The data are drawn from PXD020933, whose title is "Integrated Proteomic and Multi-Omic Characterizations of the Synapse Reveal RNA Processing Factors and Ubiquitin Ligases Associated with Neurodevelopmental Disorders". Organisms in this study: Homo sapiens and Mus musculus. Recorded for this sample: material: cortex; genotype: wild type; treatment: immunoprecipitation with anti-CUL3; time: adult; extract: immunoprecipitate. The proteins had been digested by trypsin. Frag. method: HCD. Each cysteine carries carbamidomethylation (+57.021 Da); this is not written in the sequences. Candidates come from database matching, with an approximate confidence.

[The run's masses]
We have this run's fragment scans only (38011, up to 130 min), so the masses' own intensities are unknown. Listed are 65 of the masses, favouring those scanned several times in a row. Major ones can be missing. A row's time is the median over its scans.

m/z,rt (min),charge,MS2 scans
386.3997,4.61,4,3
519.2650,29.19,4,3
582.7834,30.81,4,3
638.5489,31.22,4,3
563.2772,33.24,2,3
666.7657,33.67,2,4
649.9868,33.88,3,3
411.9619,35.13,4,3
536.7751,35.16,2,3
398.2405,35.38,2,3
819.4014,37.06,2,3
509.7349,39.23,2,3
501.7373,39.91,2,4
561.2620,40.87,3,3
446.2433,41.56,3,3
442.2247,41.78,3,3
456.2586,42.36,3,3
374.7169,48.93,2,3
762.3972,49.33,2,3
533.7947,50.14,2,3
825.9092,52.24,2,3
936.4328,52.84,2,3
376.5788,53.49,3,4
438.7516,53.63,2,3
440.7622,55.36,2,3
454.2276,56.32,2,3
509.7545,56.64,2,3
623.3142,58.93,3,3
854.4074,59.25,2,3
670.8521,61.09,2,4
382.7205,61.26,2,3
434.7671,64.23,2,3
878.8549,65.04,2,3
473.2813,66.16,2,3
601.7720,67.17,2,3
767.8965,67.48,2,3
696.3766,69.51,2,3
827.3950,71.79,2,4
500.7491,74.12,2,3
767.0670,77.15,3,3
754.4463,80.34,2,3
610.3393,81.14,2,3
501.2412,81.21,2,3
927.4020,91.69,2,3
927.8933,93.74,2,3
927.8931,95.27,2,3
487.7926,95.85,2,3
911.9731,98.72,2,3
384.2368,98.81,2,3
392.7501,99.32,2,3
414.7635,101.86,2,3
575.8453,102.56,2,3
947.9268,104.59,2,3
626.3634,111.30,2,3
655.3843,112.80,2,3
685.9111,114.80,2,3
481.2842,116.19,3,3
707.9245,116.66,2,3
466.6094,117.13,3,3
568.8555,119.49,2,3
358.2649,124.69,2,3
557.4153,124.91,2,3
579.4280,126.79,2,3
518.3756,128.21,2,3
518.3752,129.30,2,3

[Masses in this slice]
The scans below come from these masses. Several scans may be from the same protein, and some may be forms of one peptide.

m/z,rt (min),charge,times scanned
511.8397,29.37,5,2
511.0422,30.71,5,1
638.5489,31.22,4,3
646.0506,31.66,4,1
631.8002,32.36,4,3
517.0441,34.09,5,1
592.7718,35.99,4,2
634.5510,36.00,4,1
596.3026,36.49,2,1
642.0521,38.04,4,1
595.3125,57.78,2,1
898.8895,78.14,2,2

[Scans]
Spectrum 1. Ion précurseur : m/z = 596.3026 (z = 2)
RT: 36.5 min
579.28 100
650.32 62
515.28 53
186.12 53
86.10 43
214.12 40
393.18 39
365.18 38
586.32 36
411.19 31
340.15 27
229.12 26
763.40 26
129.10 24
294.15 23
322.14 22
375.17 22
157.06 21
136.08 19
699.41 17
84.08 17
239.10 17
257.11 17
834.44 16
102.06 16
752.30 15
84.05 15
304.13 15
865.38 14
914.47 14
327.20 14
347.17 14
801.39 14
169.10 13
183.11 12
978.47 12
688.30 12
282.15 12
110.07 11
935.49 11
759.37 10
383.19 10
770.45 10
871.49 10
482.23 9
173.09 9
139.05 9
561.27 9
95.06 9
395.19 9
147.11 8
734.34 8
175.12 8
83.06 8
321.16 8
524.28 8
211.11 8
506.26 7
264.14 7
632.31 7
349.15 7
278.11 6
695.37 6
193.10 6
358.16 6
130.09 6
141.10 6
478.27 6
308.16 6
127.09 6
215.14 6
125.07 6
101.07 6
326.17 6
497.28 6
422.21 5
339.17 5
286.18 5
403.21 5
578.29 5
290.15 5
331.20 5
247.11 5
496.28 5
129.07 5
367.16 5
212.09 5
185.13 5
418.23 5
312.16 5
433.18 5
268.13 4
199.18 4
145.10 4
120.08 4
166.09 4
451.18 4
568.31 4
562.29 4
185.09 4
Possible identities:
1) [+27.9949]-EVTALAPSTM[+15.9949]K - low
From: a variant or close relative of Actin, cytoplasmic 1 (Actb, P60710), if the peptide is right
Interpreted peaks: y1 147.11, y2 294.15, y4 482.23, y5 579.28, y5²⁺ 290.15, y6 650.32, y7 763.40, y8 834.44, y9 935.49, b2 257.11, b3 358.16, y1-H2O 129.10, y1-NH3 130.09, y3-CH4SO 331.20, y4-CH4SO 418.23, y5-CH4SO 515.28, y5-H2O 561.27, y6-CH4SO 586.32, y6-H2O 632.31, y7-CH4SO 699.41, y8-CH4SO 770.45, y9-CH4SO 871.49, b2-H2O 239.10, b3-H2O 340.15, b4-H2O 411.19, b5-H2O 524.28, a2 229.12, internal TAL 286.18, internal PSTM[+15.9949] 433.18, imm(E-H2O) 84.05, imm(K-NH3) 84.08, imm(L/I) 86.10, imm(E) 102.06

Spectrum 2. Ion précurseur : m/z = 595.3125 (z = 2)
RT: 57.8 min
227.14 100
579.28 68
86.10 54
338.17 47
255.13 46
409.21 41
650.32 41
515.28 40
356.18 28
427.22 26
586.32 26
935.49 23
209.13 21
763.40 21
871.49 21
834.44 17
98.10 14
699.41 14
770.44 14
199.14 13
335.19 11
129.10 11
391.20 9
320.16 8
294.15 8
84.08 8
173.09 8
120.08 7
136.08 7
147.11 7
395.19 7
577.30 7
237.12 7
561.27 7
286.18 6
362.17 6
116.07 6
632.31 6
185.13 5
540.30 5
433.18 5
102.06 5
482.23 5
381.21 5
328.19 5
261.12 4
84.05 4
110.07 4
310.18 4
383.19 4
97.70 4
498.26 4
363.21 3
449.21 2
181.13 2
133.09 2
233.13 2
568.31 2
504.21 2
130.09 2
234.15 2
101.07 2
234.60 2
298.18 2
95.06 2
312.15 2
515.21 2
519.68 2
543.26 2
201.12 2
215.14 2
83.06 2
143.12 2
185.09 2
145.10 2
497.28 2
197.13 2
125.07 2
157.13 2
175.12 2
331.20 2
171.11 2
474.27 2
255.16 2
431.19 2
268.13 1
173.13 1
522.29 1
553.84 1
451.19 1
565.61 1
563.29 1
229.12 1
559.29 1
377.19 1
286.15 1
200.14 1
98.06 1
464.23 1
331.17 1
Possible identities:
1) [+26.0157]-EVTALAPSTM[+15.9949]K - fairly high
From: a variant or close relative of Actin, cytoplasmic 1 (Actb, P60710)
Interpreted peaks: y1 147.11, y2 294.15, y3 395.19, y4 482.23, y5 579.28, y6 650.32, y7 763.40, y8 834.44, y9 935.49, b2 255.13, b3 356.18, b4 427.22, b5 540.30, y1-H2O 129.10, y1-NH3 130.09, y3-H2O 377.19, y5-CH4SO 515.28, y5-H2O 561.27, y6-CH4SO 586.32, y6-H2O 632.31, y7-CH4SO 699.41, y8-CH4SO 770.44, y9-CH4SO 871.49, b2-H2O 237.12, b3-H2O 338.17, b4-H2O 409.21, b5-H2O 522.29, a2 227.14, a3 328.19, internal TA-CO 145.10, internal AL-CO 157.13, internal TA 173.09, internal VT-CO 173.13, internal PS 185.09, internal AL 185.13, internal VT 201.12, internal TAL 286.18, internal PSTM[+15.9949] 433.18, imm(E-H2O) 84.05, imm(K-NH3) 84.08, imm(L/I) 86.10, imm(E) 102.06

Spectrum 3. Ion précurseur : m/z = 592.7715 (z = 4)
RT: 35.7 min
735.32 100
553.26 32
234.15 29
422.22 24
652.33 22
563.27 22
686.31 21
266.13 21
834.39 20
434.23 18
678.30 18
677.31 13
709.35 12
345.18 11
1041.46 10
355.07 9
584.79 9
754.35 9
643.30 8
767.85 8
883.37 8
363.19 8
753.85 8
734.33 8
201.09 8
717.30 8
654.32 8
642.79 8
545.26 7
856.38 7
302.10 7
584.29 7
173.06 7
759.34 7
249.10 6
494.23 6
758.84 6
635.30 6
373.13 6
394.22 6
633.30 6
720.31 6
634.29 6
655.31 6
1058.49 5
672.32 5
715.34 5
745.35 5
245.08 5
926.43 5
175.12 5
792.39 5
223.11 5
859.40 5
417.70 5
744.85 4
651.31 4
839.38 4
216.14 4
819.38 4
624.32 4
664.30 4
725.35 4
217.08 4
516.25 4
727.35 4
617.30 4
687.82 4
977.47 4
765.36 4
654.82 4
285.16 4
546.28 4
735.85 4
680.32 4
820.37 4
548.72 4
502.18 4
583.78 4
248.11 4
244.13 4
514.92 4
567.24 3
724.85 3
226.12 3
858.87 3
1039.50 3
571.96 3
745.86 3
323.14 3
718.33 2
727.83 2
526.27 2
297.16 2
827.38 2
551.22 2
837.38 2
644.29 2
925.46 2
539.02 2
Possible identities:
1) HQGVMVGM[+15.9949]GQKDSYVGDEAQ[+0.9840]SK - high
From: Actin, cytoplasmic 1 (Actb, P60710) (or a close relative)
Interpreted peaks: y2 234.15, y3 363.19, y4 434.23, y5 563.27, y6 678.30, y7 735.32, y8 834.39, y8²⁺ 417.70, y12²⁺ 664.30, y16²⁺ 858.87, b2 266.13, b3 323.14, b4 422.22, b5 553.26, b6 652.33, b7 709.35, b8 856.38, b10 1041.46, b12²⁺ 642.79, b13²⁺ 686.31, b14²⁺ 767.85, b15³⁺ 545.26, y2-H2O 216.14, y3-H2O 345.18, y7-H2O 717.30, b2-H2O 248.11, b2-NH3 249.10, b6-NH3 635.30, b10-CH4SO 977.47, b13-H2O²⁺ 677.31, b14-H2O²⁺ 758.84, b14-NH3²⁺ 759.34, b16-NH3²⁺ 837.38, a4 394.22, internal GD 173.06, internal EA 201.09, internal Q[+0.9840]S 217.08, internal KD 244.13, internal DE 245.08, internal QGV 285.16, internal GDE 302.10, internal GDEA 373.13, internal KDSY 494.23, b12²⁺ M+1 643.30

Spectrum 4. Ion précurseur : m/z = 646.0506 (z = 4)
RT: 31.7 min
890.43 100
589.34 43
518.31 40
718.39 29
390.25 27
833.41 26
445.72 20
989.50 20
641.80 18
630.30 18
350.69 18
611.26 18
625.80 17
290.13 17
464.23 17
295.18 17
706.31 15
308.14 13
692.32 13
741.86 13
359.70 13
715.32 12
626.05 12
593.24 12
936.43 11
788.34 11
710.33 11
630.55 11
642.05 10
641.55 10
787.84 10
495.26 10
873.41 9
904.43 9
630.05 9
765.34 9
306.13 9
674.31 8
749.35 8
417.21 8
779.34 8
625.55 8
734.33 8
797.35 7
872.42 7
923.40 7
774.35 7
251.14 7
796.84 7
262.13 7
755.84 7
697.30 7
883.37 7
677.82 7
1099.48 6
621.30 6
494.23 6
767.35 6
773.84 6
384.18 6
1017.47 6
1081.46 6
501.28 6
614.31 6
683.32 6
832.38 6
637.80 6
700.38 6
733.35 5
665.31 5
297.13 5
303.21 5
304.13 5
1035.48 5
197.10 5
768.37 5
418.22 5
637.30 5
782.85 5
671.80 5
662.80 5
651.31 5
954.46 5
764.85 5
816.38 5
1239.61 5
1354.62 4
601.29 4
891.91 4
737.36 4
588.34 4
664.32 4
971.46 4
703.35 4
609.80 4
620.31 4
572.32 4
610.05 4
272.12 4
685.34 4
Possible identities:
1) [+42.0106]-HQGVM[+15.9949]VGM[+15.9949]GQKDSYVGDEAQSKR - high
From: Actin, cytoplasmic 1 (Actb, P60710) (or a close relative)
Interpreted peaks: y2 303.21, y3 390.25, y4 518.31, y5 589.34, y5²⁺ 295.18, y6 718.39, y6²⁺ 359.70, y7 833.41, y7²⁺ 417.21, y8 890.43, y8²⁺ 445.72, y9 989.50, y9²⁺ 495.26, y11 1239.61, y11²⁺ 620.31, y12 1354.62, y12²⁺ 677.82, y13²⁺ 741.86, y17²⁺ 936.43, b2 308.14, b4 464.23, b5 611.26, b5²⁺ 306.13, b6 710.33, b7 767.35, b7²⁺ 384.18, b12²⁺ 671.80, b13²⁺ 715.32, b14²⁺ 796.84, y4-NH3 501.28, y4-NH3²⁺ 251.14, y5-NH3 572.32, y6-H2O²⁺ 350.69, y7-NH3 816.38, y8-H2O 872.42, y8-NH3 873.41, y13-NH3²⁺ 733.35, y17-CH4SO²⁺ 904.43, b2-H2O 290.13, b5-H2O²⁺ 297.13, b6-H2O 692.32, b7-H2O 749.35, b10-CH4SO 1035.48, b10-H2O 1081.46, b12-H2O²⁺ 662.80, b13-H2O²⁺ 706.31, b14-H2O²⁺ 787.84, b14-NH3²⁺ 788.34, b17-H2O²⁺ 923.40, parent-CH4SO⁴⁺ 630.05, parent-H2O⁴⁺ 641.55, parent-NH3⁴⁺ 641.80, internal VGD 272.12, internal GVM[+15.9949] 304.13, internal KDSY 494.23, parent-CH4SO⁴⁺ M+1 630.30, parent-CH4SO⁴⁺ M+2 630.55, parent-NH3⁴⁺ M+1 642.05

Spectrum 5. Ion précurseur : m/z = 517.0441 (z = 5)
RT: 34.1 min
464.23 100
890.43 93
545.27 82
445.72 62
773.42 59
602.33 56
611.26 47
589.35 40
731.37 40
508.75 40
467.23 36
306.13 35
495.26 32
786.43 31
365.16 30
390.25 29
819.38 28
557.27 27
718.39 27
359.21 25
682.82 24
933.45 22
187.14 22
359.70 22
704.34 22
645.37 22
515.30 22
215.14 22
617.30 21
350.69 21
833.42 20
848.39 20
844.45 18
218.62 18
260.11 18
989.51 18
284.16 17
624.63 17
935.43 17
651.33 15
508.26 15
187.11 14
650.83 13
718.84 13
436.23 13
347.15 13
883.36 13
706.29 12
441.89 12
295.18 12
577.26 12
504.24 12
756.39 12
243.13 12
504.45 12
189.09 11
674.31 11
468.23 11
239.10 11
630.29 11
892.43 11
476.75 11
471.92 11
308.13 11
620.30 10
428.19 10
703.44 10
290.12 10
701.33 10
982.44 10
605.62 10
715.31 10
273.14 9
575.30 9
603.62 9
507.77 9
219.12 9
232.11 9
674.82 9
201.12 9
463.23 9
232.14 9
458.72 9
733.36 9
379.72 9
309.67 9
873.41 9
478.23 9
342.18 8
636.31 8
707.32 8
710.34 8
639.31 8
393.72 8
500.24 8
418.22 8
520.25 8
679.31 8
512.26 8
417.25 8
Same neutral mass as scan 4, at another charge, but 2 min later. The peaks in common include that scan's y6, y6²⁺, y7, y8, y8²⁺, y9, y9²⁺ and y11²⁺.
Possible identities:
1) [+42.0106]-HQGVM[+15.9949]VGM[+15.9949]GQKDSYVGDEAQSKR - high
From: Actin, cytoplasmic 1 (Actb, P60710) (or a close relative)
Interpreted peaks: y3 390.25, y5 589.35, y5²⁺ 295.18, y6 718.39, y6²⁺ 359.70, y7 833.42, y8 890.43, y8²⁺ 445.72, y9 989.51, y9²⁺ 495.26, y11²⁺ 620.30, y16³⁺ 605.62, y17³⁺ 624.63, b2 308.13, b3 365.16, b4 464.23, b5 611.26, b5²⁺ 306.13, b6 710.34, b13²⁺ 715.31, y6-H2O²⁺ 350.69, y8-NH3 873.41, y13-NH3²⁺ 733.36, b2-H2O 290.12, b3-H2O 347.15, a4 436.23

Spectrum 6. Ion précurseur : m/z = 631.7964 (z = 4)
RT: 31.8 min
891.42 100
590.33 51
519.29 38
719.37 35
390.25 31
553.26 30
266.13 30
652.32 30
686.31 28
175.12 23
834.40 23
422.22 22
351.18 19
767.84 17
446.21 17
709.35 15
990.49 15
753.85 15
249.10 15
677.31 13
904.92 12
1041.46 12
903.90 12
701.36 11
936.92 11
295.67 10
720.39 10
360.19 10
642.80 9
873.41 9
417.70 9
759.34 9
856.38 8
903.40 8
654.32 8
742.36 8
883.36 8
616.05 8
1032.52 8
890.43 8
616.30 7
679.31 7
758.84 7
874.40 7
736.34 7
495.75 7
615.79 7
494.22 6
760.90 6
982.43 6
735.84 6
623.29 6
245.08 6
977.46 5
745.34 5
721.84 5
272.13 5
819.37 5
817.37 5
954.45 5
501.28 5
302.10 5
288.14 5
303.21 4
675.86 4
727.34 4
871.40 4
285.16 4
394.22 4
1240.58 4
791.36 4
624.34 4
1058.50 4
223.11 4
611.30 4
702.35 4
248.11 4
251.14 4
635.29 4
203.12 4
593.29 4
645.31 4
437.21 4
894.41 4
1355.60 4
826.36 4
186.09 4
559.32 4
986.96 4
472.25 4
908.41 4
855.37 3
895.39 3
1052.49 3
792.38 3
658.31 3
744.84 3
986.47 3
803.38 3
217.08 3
Compared with scan 3, this peptide measures about 156.10 Da heavier. Shared peaks include that scan's b5, b6, b7, b8, b10, b12²⁺, b13²⁺ and b14²⁺. Moved by the same mass: that scan's y2 to 390.25 (y3 here), y3 to 519.29 (y4 here), y4 to 590.33 (y5 here), y5 to 719.37 (y6 here), y6 to 834.40 (y7 here).
Possible identities:
1) HQGVMVGM[+15.9949]GQKDSYVGDEAQ[+0.9840]SKR - high
From: Actin, cytoplasmic 1 (Actb, P60710) (or a close relative)
Interpreted peaks: y1 175.12, y2 303.21, y3 390.25, y4 519.29, y5 590.33, y5²⁺ 295.67, y6 719.37, y6²⁺ 360.19, y7 834.40, y7²⁺ 417.70, y8 891.42, y8²⁺ 446.21, y9 990.49, y9²⁺ 495.75, y11 1240.58, y12 1355.60, y13²⁺ 742.36, y16²⁺ 908.41, y17²⁺ 936.92, b2 266.13, b4 422.22, b5 553.26, b6 652.32, b7 709.35, b8 856.38, b10 1041.46, b12²⁺ 642.80, b13²⁺ 686.31, b14²⁺ 767.84, b15²⁺ 817.37, b17²⁺ 903.40, y4-H2O 501.28, y4-H2O²⁺ 251.14, y6-H2O 701.36, y6-H2O²⁺ 351.18, y8-H2O 873.41, y8-H2O²⁺ 437.21, y17-CH4SO²⁺ 904.92, y18-H2O²⁺ 977.46, b2-H2O 248.11, b2-NH3 249.10, b6-NH3 635.29, b8-CH4SO 792.38, b9-H2O 895.39, b13-H2O²⁺ 677.31, b14-H2O²⁺ 758.84, b14-NH3²⁺ 759.34, a4 394.22, parent-CH4SO⁴⁺ 615.79, internal QG 186.09, internal Q[+0.9840]S 217.08, internal DE 245.08, internal VGD 272.13, internal QGV 285.16, internal GVM 288.14, internal GDE 302.10, internal KDSY 494.22, parent-CH4SO⁴⁺ M+1 616.05, parent-CH4SO⁴⁺ M+2 616.30, b17²⁺ M+1 903.90

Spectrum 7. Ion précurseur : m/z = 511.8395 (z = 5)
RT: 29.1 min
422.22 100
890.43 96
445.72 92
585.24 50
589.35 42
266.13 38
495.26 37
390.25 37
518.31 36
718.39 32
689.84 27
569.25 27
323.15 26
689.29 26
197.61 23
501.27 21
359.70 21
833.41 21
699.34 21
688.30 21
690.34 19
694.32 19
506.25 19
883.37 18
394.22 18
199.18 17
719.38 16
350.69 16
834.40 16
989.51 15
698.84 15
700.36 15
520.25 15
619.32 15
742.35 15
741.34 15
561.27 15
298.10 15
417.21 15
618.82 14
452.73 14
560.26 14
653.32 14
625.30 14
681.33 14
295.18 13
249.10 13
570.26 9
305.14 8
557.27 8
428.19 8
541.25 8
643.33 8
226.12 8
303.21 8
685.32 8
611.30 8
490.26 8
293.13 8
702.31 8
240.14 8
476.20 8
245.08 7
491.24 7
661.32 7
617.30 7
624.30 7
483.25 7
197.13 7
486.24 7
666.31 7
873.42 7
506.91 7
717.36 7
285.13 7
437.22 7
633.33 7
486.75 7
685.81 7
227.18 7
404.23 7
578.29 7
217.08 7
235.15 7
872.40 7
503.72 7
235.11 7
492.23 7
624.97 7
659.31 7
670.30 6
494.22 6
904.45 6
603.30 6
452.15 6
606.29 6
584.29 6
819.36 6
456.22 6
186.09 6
Compared with scan 4, the neutral mass is about 26.01 Da lighter. The peaks in common include scan 4's y6, y6²⁺, y7, y7²⁺, y8, y8²⁺, y9 and y9²⁺. Moved by the same mass, divided by the ion's charge: that scan's b5 to 585.24, b5²⁺ to 293.13, b7 to 741.34, b13²⁺ to 702.31.
Possible identities:
1) HQGVM[+31.9898]VGM[+15.9949]GQKDSYVGDEAQSKR - fairly high
From: Actin, cytoplasmic 1 (Actb, P60710) (or a close relative)
Interpreted peaks: y2 303.21, y3 390.25, y4 518.31, y5 589.35, y5²⁺ 295.18, y6 718.39, y6²⁺ 359.70, y6³⁺ 240.14, y7 833.41, y7²⁺ 417.21, y8 890.43, y8²⁺ 445.72, y9 989.51, y9²⁺ 495.26, y15²⁺ 834.40, b2 266.13, b3 323.15, b4 422.22, b5 585.24, b5²⁺ 293.13, b7 741.34, b13²⁺ 702.31, y6-H2O 700.36, y6-H2O²⁺ 350.69, y8-NH3 873.42, y9-H2O²⁺ 486.24, y9-NH3²⁺ 486.75, y11-H2O²⁺ 611.30, b2-NH3 249.10, b3-H2O 305.14, b6-H2O 666.31, a4 394.22, internal QG 186.09, internal DE-CO 217.08, internal DE 245.08

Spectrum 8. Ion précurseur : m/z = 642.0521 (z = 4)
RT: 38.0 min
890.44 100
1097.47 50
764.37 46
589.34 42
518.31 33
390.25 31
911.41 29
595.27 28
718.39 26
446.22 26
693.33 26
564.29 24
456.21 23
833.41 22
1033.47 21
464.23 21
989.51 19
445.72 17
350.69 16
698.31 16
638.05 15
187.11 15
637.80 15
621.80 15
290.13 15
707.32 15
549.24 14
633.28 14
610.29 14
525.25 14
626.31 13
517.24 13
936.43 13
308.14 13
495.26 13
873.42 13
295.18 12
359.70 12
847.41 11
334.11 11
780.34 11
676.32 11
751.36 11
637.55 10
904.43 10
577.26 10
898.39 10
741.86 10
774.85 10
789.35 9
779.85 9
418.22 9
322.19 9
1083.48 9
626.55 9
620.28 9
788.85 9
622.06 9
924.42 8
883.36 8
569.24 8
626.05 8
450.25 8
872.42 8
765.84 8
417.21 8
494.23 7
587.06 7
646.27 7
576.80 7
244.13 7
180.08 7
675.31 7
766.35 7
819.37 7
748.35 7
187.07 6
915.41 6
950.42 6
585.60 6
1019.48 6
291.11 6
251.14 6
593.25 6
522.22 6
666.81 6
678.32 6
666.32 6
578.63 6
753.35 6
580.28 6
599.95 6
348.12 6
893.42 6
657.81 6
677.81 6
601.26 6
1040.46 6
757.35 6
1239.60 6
Compared with scan 4, the neutral mass is about 15.99 Da lighter. Shared peaks include scan 4's y8, y8²⁺, y9, y9²⁺, y11, y12²⁺, y13²⁺ and y17²⁺. Moved by the same mass, divided by the ion's charge: that scan's b5 to 595.27, b7 to 751.36, b13²⁺ to 707.32, b14²⁺ to 788.85.
Possible identities:
1) [+42.0106]-HQGVMVGM[+15.9949]GQKDSYVGDEAQSKR - high
From: Actin, cytoplasmic 1 (Actb, P60710) (or a close relative)
Interpreted peaks: y3 390.25, y4 518.31, y5 589.34, y5²⁺ 295.18, y6 718.39, y6²⁺ 359.70, y7 833.41, y7²⁺ 417.21, y8 890.44, y8²⁺ 445.72, y9 989.51, y9²⁺ 495.26, y10²⁺ 576.80, y11 1239.60, y12²⁺ 677.81, y13²⁺ 741.86, y17²⁺ 936.43, y21³⁺ 753.35, b1 180.08, b2 308.14, b4 464.23, b5 595.27, b7 751.36, b8 898.39, b10 1083.48, b13²⁺ 707.32, b14²⁺ 788.85, b17²⁺ 924.42, y4-NH3²⁺ 251.14, y6-H2O²⁺ 350.69, y8-H2O 872.42, y8-NH3 873.42, y17-CH4SO²⁺ 904.43, b2-H2O 290.13, b2-NH3 291.11, b4-H2O 446.22, b5-H2O 577.26, b6-H2O 676.32, b10-CH4SO 1019.48, b13-H2O²⁺ 698.31, b14-H2O²⁺ 779.85, b14-NH3²⁺ 780.34, b17-H2O²⁺ 915.41, parent-CH4SO⁴⁺ 626.05, parent-H2O⁴⁺ 637.55, parent-NH3⁴⁺ 637.80, internal KD 244.13, internal KDSY 494.23, parent-CH4SO⁴⁺ M+1 626.31, parent-NH3⁴⁺ M+1 638.05, b14²⁺ M+1 789.35

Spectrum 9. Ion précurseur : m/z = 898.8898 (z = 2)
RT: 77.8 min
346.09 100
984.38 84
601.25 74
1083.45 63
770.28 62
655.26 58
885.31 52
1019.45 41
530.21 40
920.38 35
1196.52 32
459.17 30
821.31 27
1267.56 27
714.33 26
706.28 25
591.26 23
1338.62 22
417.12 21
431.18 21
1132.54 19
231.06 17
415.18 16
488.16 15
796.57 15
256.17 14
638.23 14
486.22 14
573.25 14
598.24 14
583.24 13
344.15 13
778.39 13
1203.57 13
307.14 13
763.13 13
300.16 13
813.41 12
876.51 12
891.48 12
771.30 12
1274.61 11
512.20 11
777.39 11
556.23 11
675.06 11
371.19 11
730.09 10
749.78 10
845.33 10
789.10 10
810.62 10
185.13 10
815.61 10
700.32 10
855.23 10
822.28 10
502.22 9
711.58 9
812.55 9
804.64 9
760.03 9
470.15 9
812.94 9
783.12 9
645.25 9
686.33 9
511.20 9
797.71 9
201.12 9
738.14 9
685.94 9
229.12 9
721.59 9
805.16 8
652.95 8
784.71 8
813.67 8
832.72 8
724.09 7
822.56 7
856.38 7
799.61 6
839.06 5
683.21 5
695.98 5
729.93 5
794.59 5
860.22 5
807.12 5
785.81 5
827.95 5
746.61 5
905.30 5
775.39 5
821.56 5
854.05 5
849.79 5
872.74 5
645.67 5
Possible identities:
1) DDDIAALVVDN[+0.9840]GSGM[+15.9949]CK - high
From: Actin, cytoplasmic 1 (Actb, P60710)
Interpreted peaks: y2 307.14, y4 511.20, y5 598.24, y6 655.26, y7 770.28, y8 885.31, y9 984.38, y10 1083.45, y11 1196.52, y12 1267.56, y13 1338.62, b2 231.06, b3 346.09, b4 459.17, b5 530.21, b6 601.25, b7 714.33, y6-CH4SO 591.26, y6-NH3 638.23, y7-CH4SO 706.28, y8-CH4SO 821.31, y9-CH4SO 920.38, y10-CH4SO 1019.45, y11-CH4SO 1132.54, y12-CH4SO 1203.57, y13-CH4SO 1274.61, b5-H2O 512.20, b6-H2O 583.24, a4 431.18, a5 502.22, a6 573.25, internal IA 185.13, internal DI-CO 201.12, internal DI 229.12, internal IAA 256.17, internal DIA 300.16, internal DDI 344.15, internal DIAA 371.19, internal DDIA 415.18

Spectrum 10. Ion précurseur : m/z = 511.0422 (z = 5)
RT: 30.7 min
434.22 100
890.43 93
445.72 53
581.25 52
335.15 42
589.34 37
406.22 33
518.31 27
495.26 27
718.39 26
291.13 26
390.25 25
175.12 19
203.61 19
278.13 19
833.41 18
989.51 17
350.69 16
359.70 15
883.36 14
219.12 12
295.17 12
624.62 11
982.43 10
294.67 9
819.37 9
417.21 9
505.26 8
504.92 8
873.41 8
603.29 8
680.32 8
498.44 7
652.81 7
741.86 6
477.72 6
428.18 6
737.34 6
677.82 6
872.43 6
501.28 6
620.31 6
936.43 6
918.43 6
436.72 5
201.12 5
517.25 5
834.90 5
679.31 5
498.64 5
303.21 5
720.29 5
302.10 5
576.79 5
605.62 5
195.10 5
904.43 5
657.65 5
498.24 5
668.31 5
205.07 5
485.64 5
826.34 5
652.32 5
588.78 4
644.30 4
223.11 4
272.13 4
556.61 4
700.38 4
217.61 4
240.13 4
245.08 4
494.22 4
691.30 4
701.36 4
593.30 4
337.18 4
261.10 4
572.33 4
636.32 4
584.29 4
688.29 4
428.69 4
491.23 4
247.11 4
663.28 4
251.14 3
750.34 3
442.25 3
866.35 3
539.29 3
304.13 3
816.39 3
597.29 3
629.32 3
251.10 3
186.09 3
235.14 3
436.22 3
Relative to scan 7, this peptide measures about 3.99 Da lighter. Recurring here: scan 7's y6²⁺, y6³⁺, y7, y7²⁺, y8, y8²⁺, y9 and y9²⁺. Shifted by that mass, divided by the ion's charge: that scan's b5 to 581.25, b5²⁺ to 291.13, b7 to 737.34.
Possible identities:
1) [+27.9949]-HQGVMVGM[+15.9949]GQKDSYVGDEAQSKR - fairly high
From: Actin, cytoplasmic 1 (Actb, P60710) (or a close relative)
Interpreted peaks: y1 175.12, y2 303.21, y3 390.25, y4 518.31, y5 589.34, y5²⁺ 295.17, y6 718.39, y6²⁺ 359.70, y6³⁺ 240.13, y7 833.41, y7²⁺ 417.21, y8 890.43, y8²⁺ 445.72, y9 989.51, y9²⁺ 495.26, y10²⁺ 576.79, y11²⁺ 620.31, y12²⁺ 677.82, y13²⁺ 741.86, y15³⁺ 556.61, y16³⁺ 605.62, y17²⁺ 936.43, y17³⁺ 624.62, y18³⁺ 657.65, b5 581.25, b5²⁺ 291.13, b6 680.32, b7 737.34, y4-NH3 501.28, y4-NH3²⁺ 251.14, y6-H2O 700.38, y6-NH3 701.36, y6-H2O²⁺ 350.69, y7-NH3 816.39, y8-H2O 872.43, y8-NH3 873.41, y8-H2O²⁺ 436.72, y17-CH4SO²⁺ 904.43, a6 652.32, parent-CH4SO⁵⁺ 498.24, internal QG 186.09, internal GM[+15.9949] 205.07, internal SY-CO 223.11, internal DE 245.08, internal SY 251.10, internal VGD 272.13, internal GDE 302.10, internal VGM[+15.9949] 304.13

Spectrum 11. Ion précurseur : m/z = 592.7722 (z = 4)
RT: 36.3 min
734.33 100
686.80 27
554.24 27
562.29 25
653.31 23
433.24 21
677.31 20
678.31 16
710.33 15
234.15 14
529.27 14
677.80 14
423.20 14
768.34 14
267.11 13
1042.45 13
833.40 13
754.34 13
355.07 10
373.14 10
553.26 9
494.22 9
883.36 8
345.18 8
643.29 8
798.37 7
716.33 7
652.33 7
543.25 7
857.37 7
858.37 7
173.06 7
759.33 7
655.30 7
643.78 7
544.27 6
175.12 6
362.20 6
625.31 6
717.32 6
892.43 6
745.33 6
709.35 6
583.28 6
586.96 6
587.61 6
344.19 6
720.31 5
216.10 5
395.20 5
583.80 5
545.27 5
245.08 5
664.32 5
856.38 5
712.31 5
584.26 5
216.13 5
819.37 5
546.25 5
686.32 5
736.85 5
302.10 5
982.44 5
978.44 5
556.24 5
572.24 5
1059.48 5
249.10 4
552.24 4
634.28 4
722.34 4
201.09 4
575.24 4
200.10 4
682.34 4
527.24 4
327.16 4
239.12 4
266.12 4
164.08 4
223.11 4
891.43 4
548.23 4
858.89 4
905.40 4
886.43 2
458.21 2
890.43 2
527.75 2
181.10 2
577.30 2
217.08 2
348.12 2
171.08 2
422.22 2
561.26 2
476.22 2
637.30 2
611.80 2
Possible identities:
1) HQ[+0.9840]GVMVGM[+15.9949]GQKDSYVGDEAQSK - fairly high
From: Actin, cytoplasmic 1 (Actb, P60710) (or a close relative)
Interpreted peaks: y2 234.15, y3 362.20, y4 433.24, y5 562.29, y6 677.31, y7 734.33, y8 833.40, b2 267.11, b4 423.20, b5 554.24, b6 653.31, b6²⁺ 327.16, b7 710.33, b8 857.37, b10 1042.45, b12²⁺ 643.29, b13²⁺ 686.80, b13³⁺ 458.21, b14²⁺ 768.34, b20³⁺ 712.31, y2-H2O 216.13, y3-H2O 344.19, y3-NH3 345.18, y5-H2O 544.27, y7-H2O 716.33, y12-NH3²⁺ 655.30, b2-H2O 249.10, b10-CH4SO 978.44, b12-H2O²⁺ 634.28, b13-H2O²⁺ 677.80, b14-H2O²⁺ 759.33, a2 239.12, a4 395.20, a6 625.31, internal GD 173.06, internal AQ 200.10, internal EA 201.09, internal QS 216.10, internal DE-CO 217.08, internal DE 245.08, internal GDE 302.10, internal GDEA 373.14, internal KDSY 494.22, b8 M+1 858.37

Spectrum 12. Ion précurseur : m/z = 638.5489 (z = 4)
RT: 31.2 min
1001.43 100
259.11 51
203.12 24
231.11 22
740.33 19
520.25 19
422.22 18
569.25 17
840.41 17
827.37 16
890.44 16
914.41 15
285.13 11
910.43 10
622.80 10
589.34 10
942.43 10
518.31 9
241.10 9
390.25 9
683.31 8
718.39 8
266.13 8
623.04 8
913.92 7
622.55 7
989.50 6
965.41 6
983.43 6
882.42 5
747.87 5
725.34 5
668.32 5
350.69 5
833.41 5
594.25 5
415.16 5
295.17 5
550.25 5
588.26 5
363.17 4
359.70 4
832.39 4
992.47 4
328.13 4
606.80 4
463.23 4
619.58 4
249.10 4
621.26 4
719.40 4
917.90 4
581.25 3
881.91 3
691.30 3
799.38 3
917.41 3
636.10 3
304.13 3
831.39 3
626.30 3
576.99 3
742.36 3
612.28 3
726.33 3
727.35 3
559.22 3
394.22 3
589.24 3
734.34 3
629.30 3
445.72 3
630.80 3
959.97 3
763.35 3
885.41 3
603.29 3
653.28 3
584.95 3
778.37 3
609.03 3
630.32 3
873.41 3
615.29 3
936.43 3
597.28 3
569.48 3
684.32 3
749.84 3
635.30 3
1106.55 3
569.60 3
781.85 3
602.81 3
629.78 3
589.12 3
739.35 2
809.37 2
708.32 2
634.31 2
Same neutral mass as scan 10, in a different charge state. A modification may sit on another residue here, which would move the fragments between the two sites. Shared peaks include scan 10's y5, y5²⁺, y6, y6²⁺, y7, y8, y8²⁺ and y9.
Possible identities:
1) HQGVM[+15.9949]VGMGQKDS[+27.9949]YVGDEAQSKR - medium
2) HQGVM[+15.9949]VGMGQK[+27.9949]DSYVGDEAQSKR - very low
The doubt is over which residue is modified.
From: Actin, cytoplasmic 1 (Actb, P60710) (or a close relative)
Interpreted peaks, taking the likeliest candidate: y3 390.25, y4 518.31, y5 589.34, y5²⁺ 295.17, y6 718.39, y6²⁺ 359.70, y7 833.41, y8 890.44, y8²⁺ 445.72, y9 989.50, y11²⁺ 634.31, y16²⁺ 913.92, y17²⁺ 942.43, b2 266.13, b4 422.22, b5 569.25, b5²⁺ 285.13, b6 668.32, b7 725.34, b7²⁺ 363.17, b14²⁺ 781.85, b17²⁺ 917.41, y6-H2O²⁺ 350.69, y8-NH3 873.41, y12-NH3²⁺ 683.31, b2-NH3 249.10, b7-NH3 708.32, b13-H2O²⁺ 691.30, a4 394.22, parent-CH4SO⁴⁺ 622.55, internal GVM[+15.9949] 304.13, parent-CH4SO⁴⁺ M+1 622.80

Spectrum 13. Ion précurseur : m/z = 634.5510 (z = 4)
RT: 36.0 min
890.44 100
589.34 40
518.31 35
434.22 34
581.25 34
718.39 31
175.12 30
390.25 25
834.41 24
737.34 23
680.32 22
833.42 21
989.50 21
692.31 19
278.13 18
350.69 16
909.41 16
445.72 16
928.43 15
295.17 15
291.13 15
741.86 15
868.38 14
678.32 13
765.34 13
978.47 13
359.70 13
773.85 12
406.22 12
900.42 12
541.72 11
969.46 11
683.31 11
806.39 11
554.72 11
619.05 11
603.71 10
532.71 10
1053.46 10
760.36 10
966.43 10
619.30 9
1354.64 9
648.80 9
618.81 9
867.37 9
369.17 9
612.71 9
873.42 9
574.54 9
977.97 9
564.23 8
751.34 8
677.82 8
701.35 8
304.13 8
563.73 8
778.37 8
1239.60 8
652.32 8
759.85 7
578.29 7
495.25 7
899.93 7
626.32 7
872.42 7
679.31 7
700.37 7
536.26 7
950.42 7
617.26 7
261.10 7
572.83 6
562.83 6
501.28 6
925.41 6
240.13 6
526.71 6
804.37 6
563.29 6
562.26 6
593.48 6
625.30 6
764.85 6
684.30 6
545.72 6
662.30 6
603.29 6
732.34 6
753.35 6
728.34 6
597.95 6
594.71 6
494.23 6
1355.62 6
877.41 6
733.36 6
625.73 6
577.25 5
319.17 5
Relative to scan 10, this peptide measures about 16.00 Da lighter. The peaks in common include scan 10's y6³⁺, y7, y8, y8²⁺, y9, y9²⁺, y12²⁺ and y13²⁺. Shifted by that mass, divided by the ion's charge: scan 10's y17²⁺ to 928.43, y18³⁺ to 652.32.
Possible identities:
1) [+27.9949]-HQGVMVGMGQKDSYVGDEAQSKR - medium
From: Actin, cytoplasmic 1 (Actb, P60710) (or a close relative), if the peptide is right
Interpreted peaks: y1 175.12, y3 390.25, y4 518.31, y5 589.34, y5²⁺ 295.17, y6 718.39, y6²⁺ 359.70, y6³⁺ 240.13, y7 833.42, y8 890.44, y8²⁺ 445.72, y9 989.50, y9²⁺ 495.25, y11 1239.60, y12 1354.64, y12²⁺ 677.82, y13²⁺ 741.86, y15²⁺ 834.41, y16²⁺ 899.93, y17²⁺ 928.43, y18²⁺ 977.97, y18³⁺ 652.32, b5 581.25, b5²⁺ 291.13, b6 680.32, b7 737.34, b7²⁺ 369.17, b8 868.38, b9 925.41, b10 1053.46, b12²⁺ 648.80, b13²⁺ 692.31, b14²⁺ 773.85, b17²⁺ 909.41, y4-NH3 501.28, y6-H2O 700.37, y6-NH3 701.35, y6-H2O²⁺ 350.69, y8-H2O 872.42, y8-NH3 873.42, y13-NH3²⁺ 733.36, y18-NH3²⁺ 969.46, b5-NH3 564.23, b13-H2O²⁺ 683.31, b14-H2O²⁺ 764.85, b14-NH3²⁺ 765.34, internal KDSY 494.23, y12²⁺ M+1 678.32, y16²⁺ M+1 900.42, y18²⁺ M+1 978.47

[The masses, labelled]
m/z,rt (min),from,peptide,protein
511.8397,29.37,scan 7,HQGVM[+31.9898]VGM[+15.9949]GQKDSYVGDEAQSKR,Actb (or a close relative)
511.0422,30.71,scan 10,[+27.9949]-HQGVMVGM[+15.9949]GQKDSYVGDEAQSKR,Actb (or a close relative)
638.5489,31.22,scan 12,HQGVM[+15.9949]VGMGQKDS[+27.9949]YVGDEAQSKR (site uncertain),Actb (or a close relative)
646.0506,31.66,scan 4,[+42.0106]-HQGVM[+15.9949]VGM[+15.9949]GQKDSYVGDEAQSKR,Actb (or a close relative)
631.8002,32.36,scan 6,HQGVMVGM[+15.9949]GQKDSYVGDEAQ[+0.9840]SKR,Actb (or a close relative)
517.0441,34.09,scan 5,[+42.0106]-HQGVM[+15.9949]VGM[+15.9949]GQKDSYVGDEAQSKR,Actb (or a close relative)
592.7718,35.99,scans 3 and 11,HQGVMVGM[+15.9949]GQKDSYVGDEAQ[+0.9840]SK,Actb (or a close relative)
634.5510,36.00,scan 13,[+27.9949]-HQGVMVGMGQKDSYVGDEAQSKR (uncertain),"Actb (or a close relative), if the peptide is right"
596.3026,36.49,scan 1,[+27.9949]-EVTALAPSTM[+15.9949]K (uncertain),"a variant or close relative of Actb, if the peptide is right"
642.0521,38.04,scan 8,[+42.0106]-HQGVMVGM[+15.9949]GQKDSYVGDEAQSKR,Actb (or a close relative)
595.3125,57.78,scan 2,[+26.0157]-EVTALAPSTM[+15.9949]K,a variant or close relative of Actb
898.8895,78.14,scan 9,DDDIAALVVDN[+0.9840]GSGM[+15.9949]CK,Actb

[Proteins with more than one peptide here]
- Scans 2, 3, 4, 5, 6, 7, 8, 9, 10, 11 and 12: 4 peptides of Actin, cytoplasmic 1 (Actb, P60710) or of its close relatives. Scans 1 and 13 may belong here too.